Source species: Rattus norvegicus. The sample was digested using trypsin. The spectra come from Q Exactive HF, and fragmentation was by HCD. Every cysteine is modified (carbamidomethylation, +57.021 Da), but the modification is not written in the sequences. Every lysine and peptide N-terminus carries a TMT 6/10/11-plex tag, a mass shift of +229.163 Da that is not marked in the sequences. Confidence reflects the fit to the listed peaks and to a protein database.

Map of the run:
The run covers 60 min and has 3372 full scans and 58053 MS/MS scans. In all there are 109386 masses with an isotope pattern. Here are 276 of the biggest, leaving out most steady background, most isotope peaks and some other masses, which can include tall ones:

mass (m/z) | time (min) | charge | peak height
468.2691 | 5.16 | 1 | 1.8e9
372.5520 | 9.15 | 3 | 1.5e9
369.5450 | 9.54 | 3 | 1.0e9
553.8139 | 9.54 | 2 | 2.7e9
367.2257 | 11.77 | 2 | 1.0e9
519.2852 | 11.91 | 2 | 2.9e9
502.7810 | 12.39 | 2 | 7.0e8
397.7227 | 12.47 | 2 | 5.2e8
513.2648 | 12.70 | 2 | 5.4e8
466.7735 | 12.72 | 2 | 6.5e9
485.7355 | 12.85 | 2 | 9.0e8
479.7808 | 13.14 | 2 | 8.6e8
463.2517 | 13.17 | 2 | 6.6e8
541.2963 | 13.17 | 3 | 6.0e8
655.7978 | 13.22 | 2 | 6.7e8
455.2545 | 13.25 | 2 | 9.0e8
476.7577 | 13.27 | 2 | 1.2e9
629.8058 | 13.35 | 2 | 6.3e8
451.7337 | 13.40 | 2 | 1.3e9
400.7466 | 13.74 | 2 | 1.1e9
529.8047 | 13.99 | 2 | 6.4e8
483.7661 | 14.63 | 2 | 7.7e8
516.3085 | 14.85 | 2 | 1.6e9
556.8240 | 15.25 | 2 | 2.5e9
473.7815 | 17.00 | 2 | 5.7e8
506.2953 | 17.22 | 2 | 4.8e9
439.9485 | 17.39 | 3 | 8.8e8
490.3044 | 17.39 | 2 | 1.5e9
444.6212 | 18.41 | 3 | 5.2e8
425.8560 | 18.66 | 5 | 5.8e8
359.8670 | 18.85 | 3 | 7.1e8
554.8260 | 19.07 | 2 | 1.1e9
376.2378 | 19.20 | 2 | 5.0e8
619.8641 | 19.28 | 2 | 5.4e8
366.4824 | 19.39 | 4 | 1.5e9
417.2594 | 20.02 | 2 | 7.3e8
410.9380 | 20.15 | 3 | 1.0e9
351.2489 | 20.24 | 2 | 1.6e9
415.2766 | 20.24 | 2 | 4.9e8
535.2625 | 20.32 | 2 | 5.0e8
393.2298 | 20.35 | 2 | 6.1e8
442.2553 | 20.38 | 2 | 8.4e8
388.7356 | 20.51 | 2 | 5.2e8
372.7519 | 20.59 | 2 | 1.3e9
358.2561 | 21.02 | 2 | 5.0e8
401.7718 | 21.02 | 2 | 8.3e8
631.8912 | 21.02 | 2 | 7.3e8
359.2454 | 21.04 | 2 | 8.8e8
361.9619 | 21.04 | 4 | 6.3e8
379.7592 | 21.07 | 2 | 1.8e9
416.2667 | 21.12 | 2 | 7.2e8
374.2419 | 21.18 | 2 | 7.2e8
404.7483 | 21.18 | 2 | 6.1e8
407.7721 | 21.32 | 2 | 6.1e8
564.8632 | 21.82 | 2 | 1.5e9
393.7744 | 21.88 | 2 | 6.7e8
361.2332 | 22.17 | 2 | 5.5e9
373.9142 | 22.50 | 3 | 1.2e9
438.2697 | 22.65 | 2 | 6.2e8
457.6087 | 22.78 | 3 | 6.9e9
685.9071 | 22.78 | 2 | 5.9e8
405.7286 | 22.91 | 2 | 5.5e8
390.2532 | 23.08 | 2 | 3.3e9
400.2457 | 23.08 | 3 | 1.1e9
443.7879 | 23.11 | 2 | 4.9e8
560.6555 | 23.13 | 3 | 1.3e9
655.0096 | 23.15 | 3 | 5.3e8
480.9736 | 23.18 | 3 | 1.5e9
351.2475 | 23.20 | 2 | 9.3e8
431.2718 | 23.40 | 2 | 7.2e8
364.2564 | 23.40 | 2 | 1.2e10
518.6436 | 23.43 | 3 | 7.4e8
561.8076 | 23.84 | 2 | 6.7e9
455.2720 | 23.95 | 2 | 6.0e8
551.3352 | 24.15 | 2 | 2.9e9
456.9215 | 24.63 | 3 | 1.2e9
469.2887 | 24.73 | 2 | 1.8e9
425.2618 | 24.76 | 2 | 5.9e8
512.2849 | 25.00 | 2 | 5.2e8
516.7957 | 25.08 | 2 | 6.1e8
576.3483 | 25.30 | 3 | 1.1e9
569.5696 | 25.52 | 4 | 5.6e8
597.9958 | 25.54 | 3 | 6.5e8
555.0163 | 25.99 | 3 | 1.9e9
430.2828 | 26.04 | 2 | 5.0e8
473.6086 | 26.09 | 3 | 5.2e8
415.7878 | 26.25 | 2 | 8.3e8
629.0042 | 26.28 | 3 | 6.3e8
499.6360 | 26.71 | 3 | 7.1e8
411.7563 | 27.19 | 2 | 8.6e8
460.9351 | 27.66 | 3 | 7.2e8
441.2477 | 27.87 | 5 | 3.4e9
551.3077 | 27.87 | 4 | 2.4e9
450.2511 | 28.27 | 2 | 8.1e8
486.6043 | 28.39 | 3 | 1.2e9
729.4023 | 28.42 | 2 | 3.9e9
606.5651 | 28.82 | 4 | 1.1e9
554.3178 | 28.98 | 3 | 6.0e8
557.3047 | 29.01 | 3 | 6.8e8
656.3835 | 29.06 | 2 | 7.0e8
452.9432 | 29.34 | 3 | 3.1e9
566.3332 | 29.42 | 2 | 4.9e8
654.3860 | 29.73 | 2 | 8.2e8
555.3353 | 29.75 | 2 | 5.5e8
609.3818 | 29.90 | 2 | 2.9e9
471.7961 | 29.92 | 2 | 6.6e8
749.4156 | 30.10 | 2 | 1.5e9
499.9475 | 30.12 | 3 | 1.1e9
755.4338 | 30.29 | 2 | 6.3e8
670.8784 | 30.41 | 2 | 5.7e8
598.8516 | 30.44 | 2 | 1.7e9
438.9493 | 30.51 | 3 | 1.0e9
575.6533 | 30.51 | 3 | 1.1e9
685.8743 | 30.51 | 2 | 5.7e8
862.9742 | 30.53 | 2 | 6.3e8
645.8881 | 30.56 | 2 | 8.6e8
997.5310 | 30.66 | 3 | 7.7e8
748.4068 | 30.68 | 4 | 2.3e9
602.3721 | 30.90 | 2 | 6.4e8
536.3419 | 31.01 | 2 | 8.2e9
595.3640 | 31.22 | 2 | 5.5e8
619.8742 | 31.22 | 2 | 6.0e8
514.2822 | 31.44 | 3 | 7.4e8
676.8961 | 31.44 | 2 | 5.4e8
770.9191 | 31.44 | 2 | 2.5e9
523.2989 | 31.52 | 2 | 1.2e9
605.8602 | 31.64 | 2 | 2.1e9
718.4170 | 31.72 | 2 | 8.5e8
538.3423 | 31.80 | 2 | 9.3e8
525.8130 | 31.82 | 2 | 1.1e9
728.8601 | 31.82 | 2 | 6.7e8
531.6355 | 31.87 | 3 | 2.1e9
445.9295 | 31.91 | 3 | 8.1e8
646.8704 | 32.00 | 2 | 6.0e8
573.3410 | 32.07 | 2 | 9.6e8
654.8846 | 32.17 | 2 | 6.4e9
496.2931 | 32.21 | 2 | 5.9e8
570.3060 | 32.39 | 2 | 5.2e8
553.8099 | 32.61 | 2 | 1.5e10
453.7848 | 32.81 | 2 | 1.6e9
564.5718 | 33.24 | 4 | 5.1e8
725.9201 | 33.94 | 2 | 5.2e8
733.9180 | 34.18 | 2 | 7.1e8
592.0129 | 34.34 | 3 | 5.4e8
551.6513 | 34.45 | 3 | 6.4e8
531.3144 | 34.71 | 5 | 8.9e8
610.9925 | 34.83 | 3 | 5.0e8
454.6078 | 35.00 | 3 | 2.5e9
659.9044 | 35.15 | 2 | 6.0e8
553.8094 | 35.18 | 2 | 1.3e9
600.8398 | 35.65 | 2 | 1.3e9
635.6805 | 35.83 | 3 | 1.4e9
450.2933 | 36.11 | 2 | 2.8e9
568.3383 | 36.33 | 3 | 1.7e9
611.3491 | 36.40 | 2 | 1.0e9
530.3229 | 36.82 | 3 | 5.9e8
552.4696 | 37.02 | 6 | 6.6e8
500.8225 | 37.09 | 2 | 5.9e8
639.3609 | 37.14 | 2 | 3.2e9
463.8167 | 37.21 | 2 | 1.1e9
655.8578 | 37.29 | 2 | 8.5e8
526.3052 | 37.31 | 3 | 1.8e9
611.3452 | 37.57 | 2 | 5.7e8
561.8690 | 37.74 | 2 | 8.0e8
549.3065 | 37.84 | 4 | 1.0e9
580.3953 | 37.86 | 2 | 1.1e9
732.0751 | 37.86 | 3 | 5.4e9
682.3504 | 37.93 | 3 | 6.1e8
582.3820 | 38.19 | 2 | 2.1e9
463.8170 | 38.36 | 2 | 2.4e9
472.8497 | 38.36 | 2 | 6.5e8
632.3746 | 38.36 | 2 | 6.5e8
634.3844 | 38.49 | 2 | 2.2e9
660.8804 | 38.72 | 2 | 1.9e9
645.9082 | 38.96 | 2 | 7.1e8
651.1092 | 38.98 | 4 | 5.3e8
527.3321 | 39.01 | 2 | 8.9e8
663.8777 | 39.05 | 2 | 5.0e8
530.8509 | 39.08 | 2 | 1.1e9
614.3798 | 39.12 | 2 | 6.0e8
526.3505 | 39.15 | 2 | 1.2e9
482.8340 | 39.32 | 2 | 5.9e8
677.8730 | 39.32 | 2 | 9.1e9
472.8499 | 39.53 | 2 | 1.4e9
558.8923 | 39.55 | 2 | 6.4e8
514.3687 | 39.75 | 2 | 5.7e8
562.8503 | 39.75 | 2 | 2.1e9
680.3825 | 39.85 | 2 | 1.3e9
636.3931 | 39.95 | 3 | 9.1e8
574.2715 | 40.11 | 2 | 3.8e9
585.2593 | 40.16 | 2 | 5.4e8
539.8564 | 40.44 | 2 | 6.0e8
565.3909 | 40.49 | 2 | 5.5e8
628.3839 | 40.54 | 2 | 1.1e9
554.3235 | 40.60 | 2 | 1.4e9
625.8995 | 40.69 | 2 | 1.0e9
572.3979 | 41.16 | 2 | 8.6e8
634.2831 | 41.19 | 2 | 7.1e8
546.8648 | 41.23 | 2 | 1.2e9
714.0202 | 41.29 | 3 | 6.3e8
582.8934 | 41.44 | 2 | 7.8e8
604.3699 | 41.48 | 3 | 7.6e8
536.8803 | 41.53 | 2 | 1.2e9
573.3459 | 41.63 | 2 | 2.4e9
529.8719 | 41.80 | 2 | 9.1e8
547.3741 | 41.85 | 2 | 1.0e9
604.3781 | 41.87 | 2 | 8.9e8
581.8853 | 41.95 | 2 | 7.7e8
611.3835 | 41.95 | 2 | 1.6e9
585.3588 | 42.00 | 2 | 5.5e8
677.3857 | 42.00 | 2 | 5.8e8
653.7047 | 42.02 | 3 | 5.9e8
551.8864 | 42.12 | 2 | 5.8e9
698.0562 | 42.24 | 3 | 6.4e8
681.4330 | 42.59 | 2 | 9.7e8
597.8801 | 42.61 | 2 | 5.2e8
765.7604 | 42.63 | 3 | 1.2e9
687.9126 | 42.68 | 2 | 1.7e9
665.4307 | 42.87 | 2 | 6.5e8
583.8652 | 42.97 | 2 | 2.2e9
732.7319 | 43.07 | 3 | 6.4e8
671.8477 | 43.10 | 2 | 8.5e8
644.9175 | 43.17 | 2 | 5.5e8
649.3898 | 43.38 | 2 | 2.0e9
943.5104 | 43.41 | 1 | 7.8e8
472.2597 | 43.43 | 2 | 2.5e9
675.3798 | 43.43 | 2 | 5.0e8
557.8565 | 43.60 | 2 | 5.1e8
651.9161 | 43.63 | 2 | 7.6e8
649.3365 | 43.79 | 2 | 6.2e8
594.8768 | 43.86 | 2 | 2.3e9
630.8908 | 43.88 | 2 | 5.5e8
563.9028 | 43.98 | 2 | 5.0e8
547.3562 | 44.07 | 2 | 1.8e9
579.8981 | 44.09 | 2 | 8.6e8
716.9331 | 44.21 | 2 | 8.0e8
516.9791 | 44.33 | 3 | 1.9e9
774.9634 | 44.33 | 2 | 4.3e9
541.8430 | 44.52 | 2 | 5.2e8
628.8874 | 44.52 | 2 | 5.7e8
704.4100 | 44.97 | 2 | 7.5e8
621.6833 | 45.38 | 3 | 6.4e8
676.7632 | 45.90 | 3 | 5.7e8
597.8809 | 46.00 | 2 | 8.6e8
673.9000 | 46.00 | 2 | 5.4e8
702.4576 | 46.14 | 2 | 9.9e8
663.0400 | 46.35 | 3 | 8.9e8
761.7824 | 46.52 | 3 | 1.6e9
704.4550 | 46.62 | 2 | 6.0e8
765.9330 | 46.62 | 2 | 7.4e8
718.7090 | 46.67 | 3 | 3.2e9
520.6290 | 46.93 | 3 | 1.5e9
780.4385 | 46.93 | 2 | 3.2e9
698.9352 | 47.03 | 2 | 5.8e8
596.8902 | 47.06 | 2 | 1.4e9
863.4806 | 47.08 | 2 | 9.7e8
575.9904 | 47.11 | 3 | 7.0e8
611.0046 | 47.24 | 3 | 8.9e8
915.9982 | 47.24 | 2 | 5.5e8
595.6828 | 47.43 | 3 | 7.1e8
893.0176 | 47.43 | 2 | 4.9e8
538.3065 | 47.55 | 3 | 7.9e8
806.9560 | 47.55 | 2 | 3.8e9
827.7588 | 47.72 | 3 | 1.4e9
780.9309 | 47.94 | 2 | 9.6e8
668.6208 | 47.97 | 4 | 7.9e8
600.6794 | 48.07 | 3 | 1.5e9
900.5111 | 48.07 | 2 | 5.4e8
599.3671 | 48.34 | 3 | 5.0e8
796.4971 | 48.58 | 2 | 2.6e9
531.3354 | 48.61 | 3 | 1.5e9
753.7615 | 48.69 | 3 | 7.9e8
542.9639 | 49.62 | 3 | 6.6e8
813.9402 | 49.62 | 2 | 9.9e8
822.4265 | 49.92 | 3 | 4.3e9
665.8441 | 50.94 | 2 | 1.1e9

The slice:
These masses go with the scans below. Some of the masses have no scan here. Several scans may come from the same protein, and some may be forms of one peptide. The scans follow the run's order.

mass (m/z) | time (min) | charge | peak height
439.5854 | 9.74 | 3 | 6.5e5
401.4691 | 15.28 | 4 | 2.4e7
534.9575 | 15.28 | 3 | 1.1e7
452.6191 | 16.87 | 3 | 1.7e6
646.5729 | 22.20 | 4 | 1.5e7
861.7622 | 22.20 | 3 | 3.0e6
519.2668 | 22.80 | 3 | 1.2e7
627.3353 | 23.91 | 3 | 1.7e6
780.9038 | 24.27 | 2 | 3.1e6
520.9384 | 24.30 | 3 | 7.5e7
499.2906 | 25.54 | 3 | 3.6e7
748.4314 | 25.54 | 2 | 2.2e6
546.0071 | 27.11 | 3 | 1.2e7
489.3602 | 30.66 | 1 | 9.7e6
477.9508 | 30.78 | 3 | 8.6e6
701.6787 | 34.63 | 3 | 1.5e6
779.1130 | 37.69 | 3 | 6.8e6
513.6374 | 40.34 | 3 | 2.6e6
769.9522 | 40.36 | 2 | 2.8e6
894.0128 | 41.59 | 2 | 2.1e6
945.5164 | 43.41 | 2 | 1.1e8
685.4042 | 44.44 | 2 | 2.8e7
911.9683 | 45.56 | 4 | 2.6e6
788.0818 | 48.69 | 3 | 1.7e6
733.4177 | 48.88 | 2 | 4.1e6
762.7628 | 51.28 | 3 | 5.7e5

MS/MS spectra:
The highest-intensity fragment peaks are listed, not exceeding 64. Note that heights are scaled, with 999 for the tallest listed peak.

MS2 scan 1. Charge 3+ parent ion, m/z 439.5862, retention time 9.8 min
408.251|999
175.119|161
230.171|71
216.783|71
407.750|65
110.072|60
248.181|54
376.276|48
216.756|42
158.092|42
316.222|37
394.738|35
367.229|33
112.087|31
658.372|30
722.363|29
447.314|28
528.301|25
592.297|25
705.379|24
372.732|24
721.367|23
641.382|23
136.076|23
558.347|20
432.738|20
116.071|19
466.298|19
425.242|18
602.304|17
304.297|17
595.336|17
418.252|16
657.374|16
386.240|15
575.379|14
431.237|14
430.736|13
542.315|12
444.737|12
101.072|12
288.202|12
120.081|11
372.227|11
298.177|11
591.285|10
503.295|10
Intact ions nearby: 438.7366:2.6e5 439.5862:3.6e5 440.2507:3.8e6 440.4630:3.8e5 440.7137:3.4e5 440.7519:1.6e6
Peak labels: 376.276 y1+, 447.314 y2+, 575.379 y3+, 367.229 b1+, 466.298 b2+, 595.336 b3+, 298.177 b3++, 558.347 y3-NH3+, 705.379 y4-NH3+, 418.252 prec-CH4SO+++, 101.072 immonium Q, 110.072 immonium H, 230.171 tag ion
Candidate sequences:
#1 HVEM[+15.9949]QAK | good
From: Laminin subunit alpha 3 (Lama3, A0A1B0GWM3)

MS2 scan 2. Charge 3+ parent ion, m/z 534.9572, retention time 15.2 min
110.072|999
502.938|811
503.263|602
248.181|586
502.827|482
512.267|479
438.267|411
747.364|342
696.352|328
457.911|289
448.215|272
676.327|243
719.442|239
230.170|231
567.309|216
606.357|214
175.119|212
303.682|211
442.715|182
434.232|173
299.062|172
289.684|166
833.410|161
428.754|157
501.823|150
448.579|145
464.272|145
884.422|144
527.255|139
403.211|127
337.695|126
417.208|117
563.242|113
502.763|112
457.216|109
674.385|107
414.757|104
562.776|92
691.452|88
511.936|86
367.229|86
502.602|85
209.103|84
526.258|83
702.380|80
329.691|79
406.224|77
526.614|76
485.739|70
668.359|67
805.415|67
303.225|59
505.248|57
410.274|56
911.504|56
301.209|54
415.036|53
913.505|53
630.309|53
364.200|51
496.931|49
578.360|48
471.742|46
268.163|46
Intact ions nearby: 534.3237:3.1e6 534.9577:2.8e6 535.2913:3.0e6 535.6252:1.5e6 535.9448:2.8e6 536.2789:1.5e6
Peak labels: 175.119 y1+, 448.215 y4+, 563.242 y5+, 676.327 y6+, 747.364 y7+, 884.422 y8+, 442.715 y8++, 301.209 b1+, 438.267 b2+, 268.163 b3++, 606.357 b4+, 303.682 b4++, 719.442 b5+, 428.754 b6++, 464.272 b7++, 526.258 y10-NH3++, 410.274 a2+, 578.360 a4+, 110.072 immonium H, 230.170 tag ion
Candidate sequences:
#1 AHPAIHAIDGSER | firm
From: Laminin subunit alpha 3 (Lama3, A0A1B0GWM3)

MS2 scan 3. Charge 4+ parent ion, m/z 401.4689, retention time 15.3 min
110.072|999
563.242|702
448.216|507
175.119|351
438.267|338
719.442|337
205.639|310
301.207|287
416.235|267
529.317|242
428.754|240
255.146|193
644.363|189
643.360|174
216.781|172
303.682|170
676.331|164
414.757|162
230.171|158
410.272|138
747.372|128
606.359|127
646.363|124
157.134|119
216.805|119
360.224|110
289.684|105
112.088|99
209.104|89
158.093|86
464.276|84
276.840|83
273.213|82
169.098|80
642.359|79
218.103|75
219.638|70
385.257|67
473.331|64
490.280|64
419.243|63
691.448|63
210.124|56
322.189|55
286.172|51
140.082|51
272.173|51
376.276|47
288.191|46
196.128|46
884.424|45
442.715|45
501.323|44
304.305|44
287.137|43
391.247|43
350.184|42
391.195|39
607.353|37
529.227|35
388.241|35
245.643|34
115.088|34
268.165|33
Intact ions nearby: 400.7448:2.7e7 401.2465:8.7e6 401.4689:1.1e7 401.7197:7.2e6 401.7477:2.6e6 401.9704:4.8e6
The same neutral mass as scan 2, at another charge and at about the same time. Recurring here: that scan's b7++, y1+, y4+, y5+, y6+, y7+, y8+ and y8++.
Peak labels: 175.119 y1+, 391.195 y3+, 448.216 y4+, 563.242 y5+, 676.331 y6+, 747.372 y7+, 884.424 y8+, 442.715 y8++, 301.207 b1+, 438.267 b2+, 219.638 b2++, 268.165 b3++, 606.359 b4+, 303.682 b4++, 719.442 b5+, 360.224 b5++, 428.754 b6++, 286.172 b6+++, 464.276 b7++, 158.093 y1-NH3+, 287.137 y2-NH3+, 273.213 a1+, 410.272 a2+, 691.448 a5+, 169.098 internal PA, 209.104 internal HA, 322.189 internal AIH, 419.243 internal HPAI, 490.280 internal PAIHA, 110.072 immonium H, 112.088 immonium R-NH3, 230.171 tag ion
Candidate sequences:
#1 AHPAIHAIDGSER | firm
From: Laminin subunit alpha 3 (Lama3, A0A1B0GWM3)

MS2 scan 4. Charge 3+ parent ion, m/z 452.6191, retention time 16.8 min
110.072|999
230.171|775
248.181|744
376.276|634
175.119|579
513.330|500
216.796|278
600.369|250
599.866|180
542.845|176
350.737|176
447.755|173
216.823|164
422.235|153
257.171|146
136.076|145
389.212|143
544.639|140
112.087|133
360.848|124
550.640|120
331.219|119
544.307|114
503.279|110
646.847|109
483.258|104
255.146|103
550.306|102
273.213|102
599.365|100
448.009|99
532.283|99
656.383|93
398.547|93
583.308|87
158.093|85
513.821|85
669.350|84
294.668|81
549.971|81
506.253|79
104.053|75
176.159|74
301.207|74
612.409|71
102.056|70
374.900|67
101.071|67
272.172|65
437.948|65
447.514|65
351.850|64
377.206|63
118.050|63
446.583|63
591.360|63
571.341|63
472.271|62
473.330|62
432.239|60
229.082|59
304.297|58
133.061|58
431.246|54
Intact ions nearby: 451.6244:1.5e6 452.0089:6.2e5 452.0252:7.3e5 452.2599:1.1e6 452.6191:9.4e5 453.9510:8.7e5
Peak labels: 175.119 y1+, 272.172 y2+, 350.737 y4++, 331.219 b1+, 656.383 b4+, 542.845 b6++, 158.093 y1-NH3+, 255.146 y2-NH3+, 612.409 y3-NH3+, 102.056 immonium E, 112.087 immonium R-NH3, 230.171 tag ion
Candidate sequences:
#1 TPVEAKPR | good
From: Synaptosomal-associated protein 47 (Snap47, Q6P6S0)

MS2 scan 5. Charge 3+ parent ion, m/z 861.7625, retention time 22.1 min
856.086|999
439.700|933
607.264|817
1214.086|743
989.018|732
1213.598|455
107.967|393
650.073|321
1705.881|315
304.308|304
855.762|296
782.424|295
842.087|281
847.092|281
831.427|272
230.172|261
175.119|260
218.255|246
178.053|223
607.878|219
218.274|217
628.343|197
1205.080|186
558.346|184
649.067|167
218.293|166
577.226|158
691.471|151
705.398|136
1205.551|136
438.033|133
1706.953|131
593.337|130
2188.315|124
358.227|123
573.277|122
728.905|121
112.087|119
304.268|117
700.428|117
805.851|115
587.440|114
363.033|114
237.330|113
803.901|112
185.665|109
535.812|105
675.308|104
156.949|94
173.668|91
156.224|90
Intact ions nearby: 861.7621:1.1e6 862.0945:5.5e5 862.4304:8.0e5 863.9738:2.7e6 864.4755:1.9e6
Peak labels: 175.119 y1+, 607.264 y5+, 439.700 y7++, 577.226 y9++, 805.851 y14++, 558.346 b7++, 607.878 b8++, 1705.881 b12+, 989.018 b14++, 1205.080 b18++, 855.762 prec-H2O+++, 856.086 prec-NH3+++, 112.087 immonium R-NH3, 230.172 tag ion
Candidate sequences:
#1 KGTVEAAVSECDRDSGQCR | good
From: Laminin subunit alpha 3 (Lama3, A0A1B0GWM3)

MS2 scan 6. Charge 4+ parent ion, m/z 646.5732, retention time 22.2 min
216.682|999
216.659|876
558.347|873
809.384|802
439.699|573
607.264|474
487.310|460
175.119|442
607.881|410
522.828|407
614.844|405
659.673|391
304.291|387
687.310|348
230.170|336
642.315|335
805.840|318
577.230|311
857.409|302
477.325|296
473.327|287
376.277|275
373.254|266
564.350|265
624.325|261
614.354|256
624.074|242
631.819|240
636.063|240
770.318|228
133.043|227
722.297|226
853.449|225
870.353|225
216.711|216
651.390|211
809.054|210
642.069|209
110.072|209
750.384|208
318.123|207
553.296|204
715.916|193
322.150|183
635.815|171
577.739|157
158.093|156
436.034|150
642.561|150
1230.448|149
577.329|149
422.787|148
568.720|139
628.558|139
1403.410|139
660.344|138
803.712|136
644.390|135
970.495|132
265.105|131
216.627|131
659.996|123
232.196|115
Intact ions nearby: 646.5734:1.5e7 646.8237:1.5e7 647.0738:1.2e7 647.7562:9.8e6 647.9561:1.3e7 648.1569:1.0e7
Same neutral mass as scan 5, in a different charge state and at about the same time. The peaks in common include scan 5's b7++, b8++, y1+, y5+, y7++, y9++ and y14++.
Peak labels: 175.119 y1+, 607.264 y5+, 722.297 y6+, 439.699 y7++, 577.230 y9++, 770.318 y13++, 805.840 y14++, 870.353 y15++, 373.254 b3++, 422.787 b4++, 487.310 b5++, 522.828 b6++, 558.347 b7++, 607.881 b8++, 651.390 b9++, 715.916 b10++, 853.449 b12++, 659.673 b14+++, 750.384 b17+++, 158.093 y1-NH3+, 318.123 y2-NH3+, 568.720 y9-NH3++, 642.069 prec-H2O++++, 642.315 prec-NH3++++, 133.043 immonium C(cam), 230.170 tag ion, 642.561 prec-NH3++++ iso1
Candidate sequences:
#1 KGTVEAAVSECDRDSGQCR | firm
From: Laminin subunit alpha 3 (Lama3, A0A1B0GWM3)

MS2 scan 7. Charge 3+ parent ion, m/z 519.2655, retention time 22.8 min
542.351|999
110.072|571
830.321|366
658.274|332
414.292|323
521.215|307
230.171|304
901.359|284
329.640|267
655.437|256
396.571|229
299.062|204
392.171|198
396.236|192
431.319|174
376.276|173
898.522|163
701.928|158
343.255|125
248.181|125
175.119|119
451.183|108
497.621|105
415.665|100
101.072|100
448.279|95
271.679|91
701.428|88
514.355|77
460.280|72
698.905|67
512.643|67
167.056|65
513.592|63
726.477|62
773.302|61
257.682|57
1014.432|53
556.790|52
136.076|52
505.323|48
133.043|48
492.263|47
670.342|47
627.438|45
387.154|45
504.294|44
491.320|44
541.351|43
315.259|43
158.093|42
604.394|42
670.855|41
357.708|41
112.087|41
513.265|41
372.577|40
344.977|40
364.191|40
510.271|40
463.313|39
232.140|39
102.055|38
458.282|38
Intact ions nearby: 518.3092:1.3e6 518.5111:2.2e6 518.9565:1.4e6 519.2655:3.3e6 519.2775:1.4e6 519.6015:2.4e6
Peak labels: 175.119 y1+, 232.140 y2+, 392.171 y3+, 521.215 y4+, 658.274 y5+, 329.640 y5++, 773.302 y6+, 387.154 y6++, 830.321 y7+, 415.665 y7++, 901.359 y8+, 451.183 y8++, 343.255 b1+, 414.292 b2+, 542.351 b3+, 655.437 b4+, 726.477 b5+, 898.522 b7+, 158.093 y1-NH3+, 315.259 a1+, 514.355 a3+, 627.438 a4+, 513.265 prec-H2O+++, 513.592 prec-NH3+++, 101.072 immonium Q, 102.055 immonium E, 110.072 immonium H, 112.087 immonium R-NH3, 133.043 immonium C(cam), 230.171 tag ion
Candidate sequences:
#1 LAQIAGDHECGR | firm
From: Inner nuclear membrane protein Man1 (Lemd3, A0A8I6GK62)

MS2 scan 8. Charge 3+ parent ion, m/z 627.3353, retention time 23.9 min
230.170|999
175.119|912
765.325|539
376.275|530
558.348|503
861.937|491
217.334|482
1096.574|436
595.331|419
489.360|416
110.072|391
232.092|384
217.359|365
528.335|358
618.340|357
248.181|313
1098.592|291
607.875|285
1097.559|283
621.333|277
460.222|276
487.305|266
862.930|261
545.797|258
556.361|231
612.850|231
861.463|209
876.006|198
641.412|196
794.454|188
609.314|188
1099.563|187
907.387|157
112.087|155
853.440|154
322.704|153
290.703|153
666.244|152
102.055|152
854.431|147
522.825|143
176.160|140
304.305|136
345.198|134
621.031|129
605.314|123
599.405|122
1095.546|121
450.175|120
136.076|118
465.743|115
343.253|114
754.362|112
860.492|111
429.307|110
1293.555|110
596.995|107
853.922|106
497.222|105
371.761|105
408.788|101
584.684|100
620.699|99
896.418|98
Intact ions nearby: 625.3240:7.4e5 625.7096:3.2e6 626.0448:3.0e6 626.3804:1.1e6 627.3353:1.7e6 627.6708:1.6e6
Compared with scan 6, the neutral mass is about 703.28 Da lighter. Shared peaks include that scan's b5++, b6++, b7++, b8++, b12++ and y1+.
Peak labels: 175.119 y1+, 450.175 y3+, 666.244 y5+, 765.325 y6+, 907.387 y8+, 1293.555 y12+, 487.305 b5++, 522.825 b6++, 558.348 b7++, 607.875 b8++, 853.440 b12++, 621.333 prec-H2O+++, 102.055 immonium E, 112.087 immonium R-NH3, 230.170 tag ion
Candidate sequences:
#1 KGTVEAAVSECDR | firm
From: Laminin subunit alpha 3 (Lama3, A0A1B0GWM3)

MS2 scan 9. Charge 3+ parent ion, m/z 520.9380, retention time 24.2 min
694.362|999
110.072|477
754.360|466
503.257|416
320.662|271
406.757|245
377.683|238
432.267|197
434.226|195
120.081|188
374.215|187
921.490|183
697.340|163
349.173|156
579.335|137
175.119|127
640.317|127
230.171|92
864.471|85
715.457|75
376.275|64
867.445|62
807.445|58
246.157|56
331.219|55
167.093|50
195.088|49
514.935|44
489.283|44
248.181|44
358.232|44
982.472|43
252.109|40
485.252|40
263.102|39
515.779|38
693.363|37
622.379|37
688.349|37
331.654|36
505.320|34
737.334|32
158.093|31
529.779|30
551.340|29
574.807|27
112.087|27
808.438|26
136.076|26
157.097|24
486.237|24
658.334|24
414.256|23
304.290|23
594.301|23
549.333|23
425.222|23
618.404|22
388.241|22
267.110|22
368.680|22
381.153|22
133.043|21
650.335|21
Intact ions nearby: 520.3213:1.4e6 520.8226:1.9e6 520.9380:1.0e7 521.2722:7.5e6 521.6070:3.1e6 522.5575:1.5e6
Peak labels: 175.119 y1+, 246.157 y2+, 374.215 y3+, 503.257 y4+, 640.317 y5+, 320.662 y5++, 697.340 y6+, 349.173 y6++, 754.360 y7+, 377.683 y7++, 867.445 y8+, 434.226 y8++, 982.472 y9+, 331.219 b1+, 432.267 b2+, 579.335 b3+, 694.362 b4+, 807.445 b5+, 864.471 b6+, 921.490 b7+, 529.779 b8++, 594.301 b9++, 658.334 b10++, 158.093 y1-NH3+, 485.252 y4-H2O+, 486.237 y4-NH3+, 737.334 y7-NH3+, 368.680 y7-H2O++, 425.222 y8-H2O++, 414.256 b2-H2O+, 551.340 a3+, 514.935 prec-H2O+++, 167.093 internal GH-CO, 195.088 internal GH, 252.109 internal GGH, 263.102 internal FD, 267.110 internal HE, 381.153 internal GGHE, 110.072 immonium H, 112.087 immonium R-NH3, 120.081 immonium F, 230.171 tag ion
Candidate sequences:
#1 TTFDLGGHEQAR | firm
From: small monomeric GTPase (Sar1a, A0A8I5ZTV6)

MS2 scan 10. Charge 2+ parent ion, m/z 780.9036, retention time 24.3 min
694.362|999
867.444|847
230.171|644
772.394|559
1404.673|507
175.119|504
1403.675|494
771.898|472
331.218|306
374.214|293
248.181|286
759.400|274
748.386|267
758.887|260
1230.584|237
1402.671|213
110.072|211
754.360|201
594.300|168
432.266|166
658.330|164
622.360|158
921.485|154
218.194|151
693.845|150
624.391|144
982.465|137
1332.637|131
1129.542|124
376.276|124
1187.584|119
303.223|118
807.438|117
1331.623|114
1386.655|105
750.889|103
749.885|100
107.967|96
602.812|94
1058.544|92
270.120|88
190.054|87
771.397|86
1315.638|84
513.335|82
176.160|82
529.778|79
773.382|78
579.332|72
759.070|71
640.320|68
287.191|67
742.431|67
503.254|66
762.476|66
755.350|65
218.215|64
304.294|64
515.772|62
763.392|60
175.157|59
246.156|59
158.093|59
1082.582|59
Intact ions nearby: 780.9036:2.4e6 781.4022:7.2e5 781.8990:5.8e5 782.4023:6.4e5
The same neutral mass as scan 9, in a different charge state and at about the same time. Recurring here: that scan's y1+, y2+, y3+, y4+, y5+, y7+, y8+ and y9+.
Peak labels: 175.119 y1+, 246.156 y2+, 374.214 y3+, 503.254 y4+, 640.320 y5+, 754.360 y7+, 867.444 y8+, 982.465 y9+, 1129.542 y10+, 1230.584 y11+, 331.218 b1+, 432.266 b2+, 579.332 b3+, 694.362 b4+, 807.438 b5+, 921.485 b7+, 1058.544 b8+, 529.778 b8++, 1187.584 b9+, 594.300 b9++, 1315.638 b10+, 658.330 b10++, 693.845 b11++, 158.093 y1-NH3+, 303.223 a1+, 771.898 prec-H2O++, 772.394 prec-NH3++, 110.072 immonium H, 230.171 tag ion
Candidate sequences:
#1 TTFDLGGHEQAR | firm
From: small monomeric GTPase (Sar1a, A0A8I5ZTV6)

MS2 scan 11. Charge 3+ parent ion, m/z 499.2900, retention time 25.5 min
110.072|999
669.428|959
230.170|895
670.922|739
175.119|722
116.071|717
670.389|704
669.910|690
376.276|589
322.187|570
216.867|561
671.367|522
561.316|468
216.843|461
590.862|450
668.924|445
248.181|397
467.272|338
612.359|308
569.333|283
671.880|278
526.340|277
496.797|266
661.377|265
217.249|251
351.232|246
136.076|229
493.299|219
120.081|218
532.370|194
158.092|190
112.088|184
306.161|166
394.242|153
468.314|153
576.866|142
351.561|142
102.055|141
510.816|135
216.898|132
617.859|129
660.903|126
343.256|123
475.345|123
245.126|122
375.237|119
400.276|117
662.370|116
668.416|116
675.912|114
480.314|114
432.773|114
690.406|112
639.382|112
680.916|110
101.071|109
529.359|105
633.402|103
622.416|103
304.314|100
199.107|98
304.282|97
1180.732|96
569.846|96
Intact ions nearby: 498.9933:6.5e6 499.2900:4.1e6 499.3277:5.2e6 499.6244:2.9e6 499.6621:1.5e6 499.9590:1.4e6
Peak labels: 175.119 y1+, 375.237 y3+, 569.333 y7++, 496.797 b4++, 561.316 b5++, 617.859 b6++, 661.377 b7++, 158.092 y1-NH3+, 245.126 y2-NH3+, 102.055 immonium E, 112.088 immonium R-NH3, 120.081 immonium F, 230.170 tag ion
Candidate sequences:
#1 EFKEEISR | firm
From: Ubiquilin-4 (Ubqln4, D4A3P1)

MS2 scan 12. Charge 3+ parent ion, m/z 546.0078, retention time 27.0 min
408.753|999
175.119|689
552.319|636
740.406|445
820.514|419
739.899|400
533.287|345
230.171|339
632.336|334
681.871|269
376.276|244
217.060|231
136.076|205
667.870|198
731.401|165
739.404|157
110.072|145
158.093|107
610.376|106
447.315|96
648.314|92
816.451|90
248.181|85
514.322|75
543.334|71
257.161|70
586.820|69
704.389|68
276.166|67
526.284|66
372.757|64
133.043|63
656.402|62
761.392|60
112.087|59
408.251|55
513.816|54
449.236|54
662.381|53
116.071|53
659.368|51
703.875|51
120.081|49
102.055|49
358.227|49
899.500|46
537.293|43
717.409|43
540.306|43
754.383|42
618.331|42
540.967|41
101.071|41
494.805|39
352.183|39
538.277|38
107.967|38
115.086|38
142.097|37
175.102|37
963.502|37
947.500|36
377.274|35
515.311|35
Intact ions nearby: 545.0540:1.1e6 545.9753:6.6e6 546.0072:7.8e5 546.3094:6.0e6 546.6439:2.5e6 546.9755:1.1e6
Peak labels: 376.276 y1+, 447.315 y2+, 610.376 y3+, 820.514 y5+, 408.753 b3++, 513.816 b5++, 136.076 immonium Y, 230.171 tag ion
Candidate sequences:
#1 NKDPLYAK | good
From: Chromodomain-helicase-DNA-binding protein 5 (Chd5, D3ZD32)

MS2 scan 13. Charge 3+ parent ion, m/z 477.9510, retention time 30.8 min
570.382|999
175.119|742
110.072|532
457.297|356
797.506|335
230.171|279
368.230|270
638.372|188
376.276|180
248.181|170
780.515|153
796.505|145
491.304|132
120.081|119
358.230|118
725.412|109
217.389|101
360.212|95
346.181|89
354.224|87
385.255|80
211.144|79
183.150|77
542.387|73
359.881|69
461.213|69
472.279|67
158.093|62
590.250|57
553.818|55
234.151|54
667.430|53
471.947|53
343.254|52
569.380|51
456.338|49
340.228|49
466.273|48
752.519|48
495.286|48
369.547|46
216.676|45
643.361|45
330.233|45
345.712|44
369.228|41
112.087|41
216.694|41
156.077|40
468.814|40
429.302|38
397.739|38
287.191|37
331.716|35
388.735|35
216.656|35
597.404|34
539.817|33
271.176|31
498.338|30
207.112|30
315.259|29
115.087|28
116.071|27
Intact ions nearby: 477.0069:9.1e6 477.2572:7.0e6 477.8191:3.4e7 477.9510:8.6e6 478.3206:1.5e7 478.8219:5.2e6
Peak labels: 376.276 y1+, 491.304 y2+, 638.372 y3+, 343.254 b1+, 456.338 b2+, 570.382 b3+, 354.224 b4++, 397.739 b5++, 345.712 b4-NH3++, 388.735 b5-H2O++, 315.259 a1+, 542.387 a3+, 471.947 prec-H2O+++, 472.279 prec-NH3+++, 110.072 immonium H, 120.081 immonium F, 230.171 tag ion
Candidate sequences:
#1 ILNHSFDK | firm
From: Chromodomain-helicase-DNA-binding protein 5 (Chd5, D3ZD32)
Likely co-fragmented peptide: GAVIPIR/2 at m/z 477.82, with 175.119 y1+, 358.230 b2+, 385.255 y3+, 457.297 b3+, 498.338 y4+, 667.430 b5+, 780.515 b6+

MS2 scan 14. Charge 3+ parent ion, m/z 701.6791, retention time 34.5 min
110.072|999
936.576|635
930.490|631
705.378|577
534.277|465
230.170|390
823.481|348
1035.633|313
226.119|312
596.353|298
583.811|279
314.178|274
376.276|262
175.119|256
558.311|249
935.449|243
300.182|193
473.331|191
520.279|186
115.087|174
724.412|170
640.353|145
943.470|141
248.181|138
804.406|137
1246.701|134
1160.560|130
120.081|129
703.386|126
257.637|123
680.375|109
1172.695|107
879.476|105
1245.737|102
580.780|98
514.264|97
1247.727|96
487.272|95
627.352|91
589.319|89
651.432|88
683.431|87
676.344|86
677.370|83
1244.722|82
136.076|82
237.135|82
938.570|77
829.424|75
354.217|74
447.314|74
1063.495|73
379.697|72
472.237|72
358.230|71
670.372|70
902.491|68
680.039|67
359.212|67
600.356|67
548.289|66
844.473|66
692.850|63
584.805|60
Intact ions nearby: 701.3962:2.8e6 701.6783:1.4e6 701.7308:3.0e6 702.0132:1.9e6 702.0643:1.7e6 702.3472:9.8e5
Peak labels: 175.119 y1+, 548.289 y4+, 676.344 y5+, 804.406 y6+, 935.449 y7+, 1063.495 y8+, 1160.560 y9+, 580.780 y9++, 514.264 b2+, 257.637 b2++, 627.352 b3+, 314.178 b3++, 379.697 b4++, 829.424 b5+, 943.470 b6+, 472.237 b6++, 584.805 b8++, 879.476 b6-CH4SO+, 110.072 immonium H, 230.170 tag ion
Candidate sequences:
#1 HM[+15.9949]IMANPQMQQLMER | firm
From: Ubiquilin-4 (Ubqln4, D4A3P1)
Likely co-fragmented peptide: QEAFPQHVLVQPQPVR/3 at m/z 701.40, with 487.272 b2+, 558.311 b3+, 596.353 y5+, 705.378 b4+, 724.412 y6+, 823.481 y7+, 930.490 b6+, 1035.633 y9+, 1172.695 y10+

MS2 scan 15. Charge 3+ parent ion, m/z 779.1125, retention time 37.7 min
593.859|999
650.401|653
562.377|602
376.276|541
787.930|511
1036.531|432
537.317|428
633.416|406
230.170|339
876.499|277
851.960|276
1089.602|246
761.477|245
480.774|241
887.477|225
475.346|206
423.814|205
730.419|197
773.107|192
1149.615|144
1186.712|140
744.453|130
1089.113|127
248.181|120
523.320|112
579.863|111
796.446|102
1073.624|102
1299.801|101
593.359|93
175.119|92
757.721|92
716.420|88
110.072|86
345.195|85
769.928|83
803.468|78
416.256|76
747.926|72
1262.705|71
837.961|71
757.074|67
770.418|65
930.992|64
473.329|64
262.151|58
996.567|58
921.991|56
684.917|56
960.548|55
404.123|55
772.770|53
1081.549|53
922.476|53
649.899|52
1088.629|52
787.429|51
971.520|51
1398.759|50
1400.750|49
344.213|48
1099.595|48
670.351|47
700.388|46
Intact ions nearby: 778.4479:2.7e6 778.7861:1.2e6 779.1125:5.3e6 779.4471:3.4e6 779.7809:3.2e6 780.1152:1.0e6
Peak labels: 376.276 y1+, 475.346 y2+, 562.377 y3+, 633.416 y4+, 761.477 y5+, 876.499 y6+, 1036.531 y7+, 1149.615 y8+, 1262.705 y9+, 345.195 b1+, 416.256 b3++, 960.548 b4+, 480.774 b4++, 1073.624 b5+, 537.317 b5++, 1186.712 b6+, 593.859 b6++, 1299.801 b7+, 650.401 b7++, 730.419 b8++, 787.930 b9++, 851.960 b10++, 887.477 b11++, 930.992 b12++, 744.453 y5-NH3+, 921.991 b12-H2O++, 922.476 b12-NH3++, 971.520 b13-H2O++, 773.107 prec-H2O+++, 404.123 internal CDQ, 230.170 tag ion
Candidate sequences:
#1 DKEEILICDQASVK | firm
From: Ubiquilin-4 (Ubqln4, D4A3P1)

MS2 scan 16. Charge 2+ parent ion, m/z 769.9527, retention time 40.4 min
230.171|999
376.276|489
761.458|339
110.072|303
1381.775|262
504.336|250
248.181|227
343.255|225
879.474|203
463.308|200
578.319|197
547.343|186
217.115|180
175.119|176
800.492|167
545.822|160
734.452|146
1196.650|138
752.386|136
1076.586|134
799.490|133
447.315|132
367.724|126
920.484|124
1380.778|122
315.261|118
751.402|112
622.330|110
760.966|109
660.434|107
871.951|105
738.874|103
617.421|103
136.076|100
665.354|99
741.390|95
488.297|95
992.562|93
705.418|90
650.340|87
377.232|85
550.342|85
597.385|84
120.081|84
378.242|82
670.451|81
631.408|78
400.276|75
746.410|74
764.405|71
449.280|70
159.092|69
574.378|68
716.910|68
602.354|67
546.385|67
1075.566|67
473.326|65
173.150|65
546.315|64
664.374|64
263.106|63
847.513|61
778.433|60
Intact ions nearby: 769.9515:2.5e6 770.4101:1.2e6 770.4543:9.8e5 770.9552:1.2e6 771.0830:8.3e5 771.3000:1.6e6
Peak labels: 376.276 y1+, 463.308 y2+, 550.342 y3+, 664.374 y4+, 778.433 y5+, 879.474 y6+, 992.562 y7+, 1196.650 y9+, 343.255 b1+, 400.276 b2+, 547.343 b3+, 660.434 b4+, 1076.586 b8+, 315.261 a1+, 120.081 immonium F, 230.171 tag ion
Candidate sequences:
#1 LGFITNNSSK | firm
From: Glycerol-3-phosphate phosphatase (Pgp, D3ZDK7)

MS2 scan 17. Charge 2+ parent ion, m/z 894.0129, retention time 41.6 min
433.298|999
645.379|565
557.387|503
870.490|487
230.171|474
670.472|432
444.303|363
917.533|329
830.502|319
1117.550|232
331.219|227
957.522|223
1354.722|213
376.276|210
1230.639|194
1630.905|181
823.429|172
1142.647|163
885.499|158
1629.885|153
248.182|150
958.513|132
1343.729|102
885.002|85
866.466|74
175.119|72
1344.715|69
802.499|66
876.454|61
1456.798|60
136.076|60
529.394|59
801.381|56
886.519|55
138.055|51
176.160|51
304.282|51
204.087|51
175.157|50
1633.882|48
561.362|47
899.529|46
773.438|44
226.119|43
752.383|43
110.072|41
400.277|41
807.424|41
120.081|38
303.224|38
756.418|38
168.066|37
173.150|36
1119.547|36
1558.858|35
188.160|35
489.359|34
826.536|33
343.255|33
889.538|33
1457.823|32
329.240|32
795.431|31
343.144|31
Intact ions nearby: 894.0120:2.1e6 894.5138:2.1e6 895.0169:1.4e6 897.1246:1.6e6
Peak labels: 376.276 y1+, 433.298 y2+, 645.379 y4+, 773.438 y5+, 870.490 y6+, 957.522 y7+, 1117.550 y8+, 1230.639 y9+, 1343.729 y10+, 1456.798 y11+, 331.219 b1+, 444.303 b2+, 557.387 b3+, 670.472 b4+, 830.502 b5+, 917.533 b6+, 1142.647 b8+, 1354.722 b10+, 899.529 b6-H2O+, 303.224 a1+, 529.394 a3+, 889.538 a6+, 885.002 prec-H2O++, 885.499 prec-NH3++, 226.119 internal PQ, 230.171 tag ion
Candidate sequences:
#1 TLLLCSPQPDGK | firm
From: tRNA-splicing endonuclease subunit Sen34 (Tsen34, A0ABK0L8H2)

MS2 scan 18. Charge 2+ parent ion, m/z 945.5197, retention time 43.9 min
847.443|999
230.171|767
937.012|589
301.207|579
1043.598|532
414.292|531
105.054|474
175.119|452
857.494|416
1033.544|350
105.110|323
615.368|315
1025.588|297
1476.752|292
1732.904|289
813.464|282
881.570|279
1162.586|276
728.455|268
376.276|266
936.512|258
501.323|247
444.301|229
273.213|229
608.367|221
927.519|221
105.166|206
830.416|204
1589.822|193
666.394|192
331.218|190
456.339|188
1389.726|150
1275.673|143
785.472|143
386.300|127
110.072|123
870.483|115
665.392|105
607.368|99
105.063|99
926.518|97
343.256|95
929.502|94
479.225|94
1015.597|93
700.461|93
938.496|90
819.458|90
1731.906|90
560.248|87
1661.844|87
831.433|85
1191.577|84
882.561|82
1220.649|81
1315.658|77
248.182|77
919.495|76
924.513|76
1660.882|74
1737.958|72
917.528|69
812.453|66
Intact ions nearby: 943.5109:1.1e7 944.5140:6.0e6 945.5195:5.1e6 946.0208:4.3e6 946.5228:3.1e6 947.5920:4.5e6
Peak labels: 175.119 y1+, 847.443 y8+, 1033.544 y10+, 1162.586 y11+, 1275.673 y12+, 1389.726 y13+, 1476.752 y14+, 1589.822 y15+, 301.207 b1+, 414.292 b2+, 501.323 b3+, 615.368 b4+, 728.455 b5+, 857.494 b6+, 1043.598 b8+, 830.416 y8-NH3+, 926.518 b7-H2O+, 1025.588 b8-H2O+, 273.213 a1+, 386.300 a2+, 700.461 a5+, 1015.597 a8+, 936.512 prec-H2O++, 937.012 prec-NH3++, 560.248 internal PGGYNA, 230.171 tag ion
Candidate sequences:
#1 ALSNLESVPGGYNALR | firm
From: Ubiquilin-4 (Ubqln4, D4A3P1)

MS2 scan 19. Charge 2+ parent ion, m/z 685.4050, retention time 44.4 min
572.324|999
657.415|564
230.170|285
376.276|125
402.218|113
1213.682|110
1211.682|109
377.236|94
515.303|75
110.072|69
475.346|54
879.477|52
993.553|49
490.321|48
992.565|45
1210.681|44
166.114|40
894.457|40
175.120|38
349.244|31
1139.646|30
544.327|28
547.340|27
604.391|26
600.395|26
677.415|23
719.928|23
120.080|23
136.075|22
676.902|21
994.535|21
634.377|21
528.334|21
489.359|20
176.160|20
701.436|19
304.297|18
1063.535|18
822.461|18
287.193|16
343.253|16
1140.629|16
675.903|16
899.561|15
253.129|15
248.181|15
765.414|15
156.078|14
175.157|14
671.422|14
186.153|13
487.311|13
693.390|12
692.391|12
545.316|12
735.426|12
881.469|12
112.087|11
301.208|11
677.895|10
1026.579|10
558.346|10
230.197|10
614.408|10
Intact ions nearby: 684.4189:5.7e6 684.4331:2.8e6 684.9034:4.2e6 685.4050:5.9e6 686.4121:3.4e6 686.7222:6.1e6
Peak labels: none made
Candidate sequences: unidentified

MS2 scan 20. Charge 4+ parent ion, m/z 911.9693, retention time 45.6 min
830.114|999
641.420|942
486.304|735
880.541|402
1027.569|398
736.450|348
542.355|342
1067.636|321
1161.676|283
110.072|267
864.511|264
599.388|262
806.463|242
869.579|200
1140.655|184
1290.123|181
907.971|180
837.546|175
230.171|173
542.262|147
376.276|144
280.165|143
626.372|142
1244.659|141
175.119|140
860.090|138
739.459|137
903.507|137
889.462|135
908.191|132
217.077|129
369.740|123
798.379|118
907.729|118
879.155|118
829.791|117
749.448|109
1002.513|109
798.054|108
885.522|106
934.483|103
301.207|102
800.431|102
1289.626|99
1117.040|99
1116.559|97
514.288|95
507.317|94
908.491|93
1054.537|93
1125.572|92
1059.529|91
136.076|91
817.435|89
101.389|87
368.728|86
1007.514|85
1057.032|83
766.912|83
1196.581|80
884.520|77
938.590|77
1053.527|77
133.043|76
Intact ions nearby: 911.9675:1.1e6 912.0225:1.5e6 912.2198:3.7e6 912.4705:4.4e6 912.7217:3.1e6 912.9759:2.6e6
Peak labels: 175.119 y1+, 486.304 y4+, 599.388 y5+, 736.450 y6+, 368.728 y6++, 864.511 y7+, 1027.569 y8+, 514.288 y8++, 1140.655 y9+, 934.483 y15++, 1057.032 y18++, 1125.572 y19++, 1289.626 y22++, 860.090 y22+++, 301.207 b1+, 542.355 b3+, 641.420 b4+, 837.546 b6+, 938.590 b7+, 1067.636 b8+, 766.912 b12++, 817.435 b13++, 889.462 b15++, 1059.529 b18++, 1116.559 b19++, 1196.581 b20++, 1117.040 y19-NH3++, 907.729 prec-NH3++++, 110.072 immonium H, 133.043 immonium C(cam), 136.076 immonium Y, 230.171 tag ion, 1290.123 y22++ iso1
Candidate sequences:
#1 ALQVPVTEPCAHTGSPQDNCLLYQHLPLTR | firm
From: Laminin subunit alpha 3 (Lama3, A0A1B0GWM3)

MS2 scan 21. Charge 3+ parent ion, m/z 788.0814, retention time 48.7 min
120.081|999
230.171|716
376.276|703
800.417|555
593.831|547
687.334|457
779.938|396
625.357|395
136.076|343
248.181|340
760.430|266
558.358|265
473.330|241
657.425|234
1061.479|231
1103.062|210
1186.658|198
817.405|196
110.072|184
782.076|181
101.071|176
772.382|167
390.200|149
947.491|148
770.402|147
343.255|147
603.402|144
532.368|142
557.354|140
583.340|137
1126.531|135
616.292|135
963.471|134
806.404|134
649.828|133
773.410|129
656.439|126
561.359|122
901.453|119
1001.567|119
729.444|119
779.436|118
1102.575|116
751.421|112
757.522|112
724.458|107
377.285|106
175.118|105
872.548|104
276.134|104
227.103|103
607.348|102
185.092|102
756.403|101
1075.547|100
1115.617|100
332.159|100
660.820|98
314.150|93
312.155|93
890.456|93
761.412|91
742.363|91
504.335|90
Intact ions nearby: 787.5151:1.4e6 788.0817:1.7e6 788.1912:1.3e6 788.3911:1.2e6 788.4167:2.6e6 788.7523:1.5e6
Peak labels: none made
Candidate sequences: not identified

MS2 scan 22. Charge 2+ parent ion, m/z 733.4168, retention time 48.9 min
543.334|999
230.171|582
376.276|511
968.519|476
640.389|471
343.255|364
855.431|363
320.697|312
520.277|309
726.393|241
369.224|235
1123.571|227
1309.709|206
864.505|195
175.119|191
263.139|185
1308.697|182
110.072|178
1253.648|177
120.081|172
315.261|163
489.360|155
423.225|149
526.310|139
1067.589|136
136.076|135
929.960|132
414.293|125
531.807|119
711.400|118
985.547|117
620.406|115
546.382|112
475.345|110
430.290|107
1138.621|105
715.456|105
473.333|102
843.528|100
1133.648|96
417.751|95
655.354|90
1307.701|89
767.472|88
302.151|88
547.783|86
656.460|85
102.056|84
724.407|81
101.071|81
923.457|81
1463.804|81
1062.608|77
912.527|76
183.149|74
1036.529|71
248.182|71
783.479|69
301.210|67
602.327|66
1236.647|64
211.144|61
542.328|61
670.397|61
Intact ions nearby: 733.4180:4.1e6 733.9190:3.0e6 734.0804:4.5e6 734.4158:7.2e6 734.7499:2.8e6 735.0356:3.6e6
Peak labels: none made
Candidate sequences: not identified
Some peaks fit a peptide that may have been co-isolated: AIEPPPLDAVIEAEHTLR/3 at m/z 734.08, with 175.119 y1+, 414.293 b2+, 526.310 y4+, 543.334 b3+, 640.389 b4+, 655.354 y5+, 726.393 y6+, 855.431 y7+, 968.519 y8+, 1062.608 b8+, 1067.589 y9+, 1133.648 b9+, 1138.621 y10+, 1253.648 y11+

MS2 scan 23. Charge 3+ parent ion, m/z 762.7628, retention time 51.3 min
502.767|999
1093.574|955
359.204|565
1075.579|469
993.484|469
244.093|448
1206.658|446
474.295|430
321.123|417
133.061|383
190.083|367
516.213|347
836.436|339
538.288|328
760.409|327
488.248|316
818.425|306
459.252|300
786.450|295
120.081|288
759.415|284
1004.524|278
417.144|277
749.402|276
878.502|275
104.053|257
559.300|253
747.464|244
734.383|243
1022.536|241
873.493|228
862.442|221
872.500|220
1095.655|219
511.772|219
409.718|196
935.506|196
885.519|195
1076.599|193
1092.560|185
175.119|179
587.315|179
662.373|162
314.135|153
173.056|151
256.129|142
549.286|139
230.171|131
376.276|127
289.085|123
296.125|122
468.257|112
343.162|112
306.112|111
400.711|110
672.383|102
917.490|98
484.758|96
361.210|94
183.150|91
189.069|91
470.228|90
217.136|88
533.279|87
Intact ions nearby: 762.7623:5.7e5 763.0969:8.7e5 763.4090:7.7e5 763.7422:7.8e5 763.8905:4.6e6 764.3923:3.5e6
Peak labels: 175.119 y1+, 786.450 y7+, 885.519 y8+, 1095.655 y10+, 747.464 b5+, 878.502 b6+, 1076.599 b8+, 104.053 immonium M, 120.081 immonium F, 230.171 tag ion
Candidate sequences:
#1 VIFTGMPTDPLVGEQVVVR | good
From: SET binding factor 1 (Sbf1, M0RAP5)

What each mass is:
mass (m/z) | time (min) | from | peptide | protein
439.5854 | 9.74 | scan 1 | HVEM[+15.9949]QAK | Lama3
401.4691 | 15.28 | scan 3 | AHPAIHAIDGSER | Lama3
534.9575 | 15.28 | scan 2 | AHPAIHAIDGSER | Lama3
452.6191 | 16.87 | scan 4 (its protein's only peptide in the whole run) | TPVEAKPR | Snap47 (rests on one peptide)
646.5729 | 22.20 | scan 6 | KGTVEAAVSECDRDSGQCR | Lama3
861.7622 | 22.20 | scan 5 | KGTVEAAVSECDRDSGQCR | Lama3
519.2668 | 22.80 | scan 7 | LAQIAGDHECGR | Lemd3
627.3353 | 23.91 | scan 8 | KGTVEAAVSECDR | Lama3
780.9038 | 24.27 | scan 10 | TTFDLGGHEQAR | Sar1a
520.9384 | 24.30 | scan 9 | TTFDLGGHEQAR | Sar1a
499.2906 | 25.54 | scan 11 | EFKEEISR | Ubqln4
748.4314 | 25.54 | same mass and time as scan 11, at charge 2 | EFKEEISR | Ubqln4
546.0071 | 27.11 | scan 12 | NKDPLYAK | Chd5
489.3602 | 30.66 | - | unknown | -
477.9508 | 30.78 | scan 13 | ILNHSFDK | Chd5
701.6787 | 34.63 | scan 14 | HM[+15.9949]IMANPQMQQLMER | Ubqln4
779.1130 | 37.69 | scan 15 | DKEEILICDQASVK | Ubqln4
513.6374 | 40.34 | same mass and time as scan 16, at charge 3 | LGFITNNSSK | Pgp
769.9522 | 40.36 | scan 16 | LGFITNNSSK | Pgp
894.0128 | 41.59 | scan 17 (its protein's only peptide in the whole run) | TLLLCSPQPDGK | Tsen34 (rests on one peptide)
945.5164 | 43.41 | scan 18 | ALSNLESVPGGYNALR | Ubqln4
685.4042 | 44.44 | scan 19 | unknown | -
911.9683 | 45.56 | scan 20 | ALQVPVTEPCAHTGSPQDNCLLYQHLPLTR | Lama3
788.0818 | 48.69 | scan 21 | unknown | -
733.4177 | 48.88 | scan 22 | unknown | -
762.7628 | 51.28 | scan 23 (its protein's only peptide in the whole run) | VIFTGMPTDPLVGEQVVVR | Sbf1 (rests on one peptide)

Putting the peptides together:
- Scans 1, 2, 3, 5, 6, 8 and 20: 5 peptides of Laminin subunit alpha 3 (Lama3, A0A1B0GWM3). These scans cover residues 109-121, 871-900, 1360-1378 and 1861-1867 of its 3333 residues.
- Scans 11, 14, 15 and 18: 4 peptides of Ubiquilin-4 (Ubqln4, D4A3P1). These scans cover residues 22-43, 211-225 and 262-277 of its 595 residues.
- Scans 12 and 13: 2 peptides of Chromodomain-helicase-DNA-binding protein 5 (Chd5, D3ZD32). These scans cover residues 568-575 and 595-602 of its 1948 residues.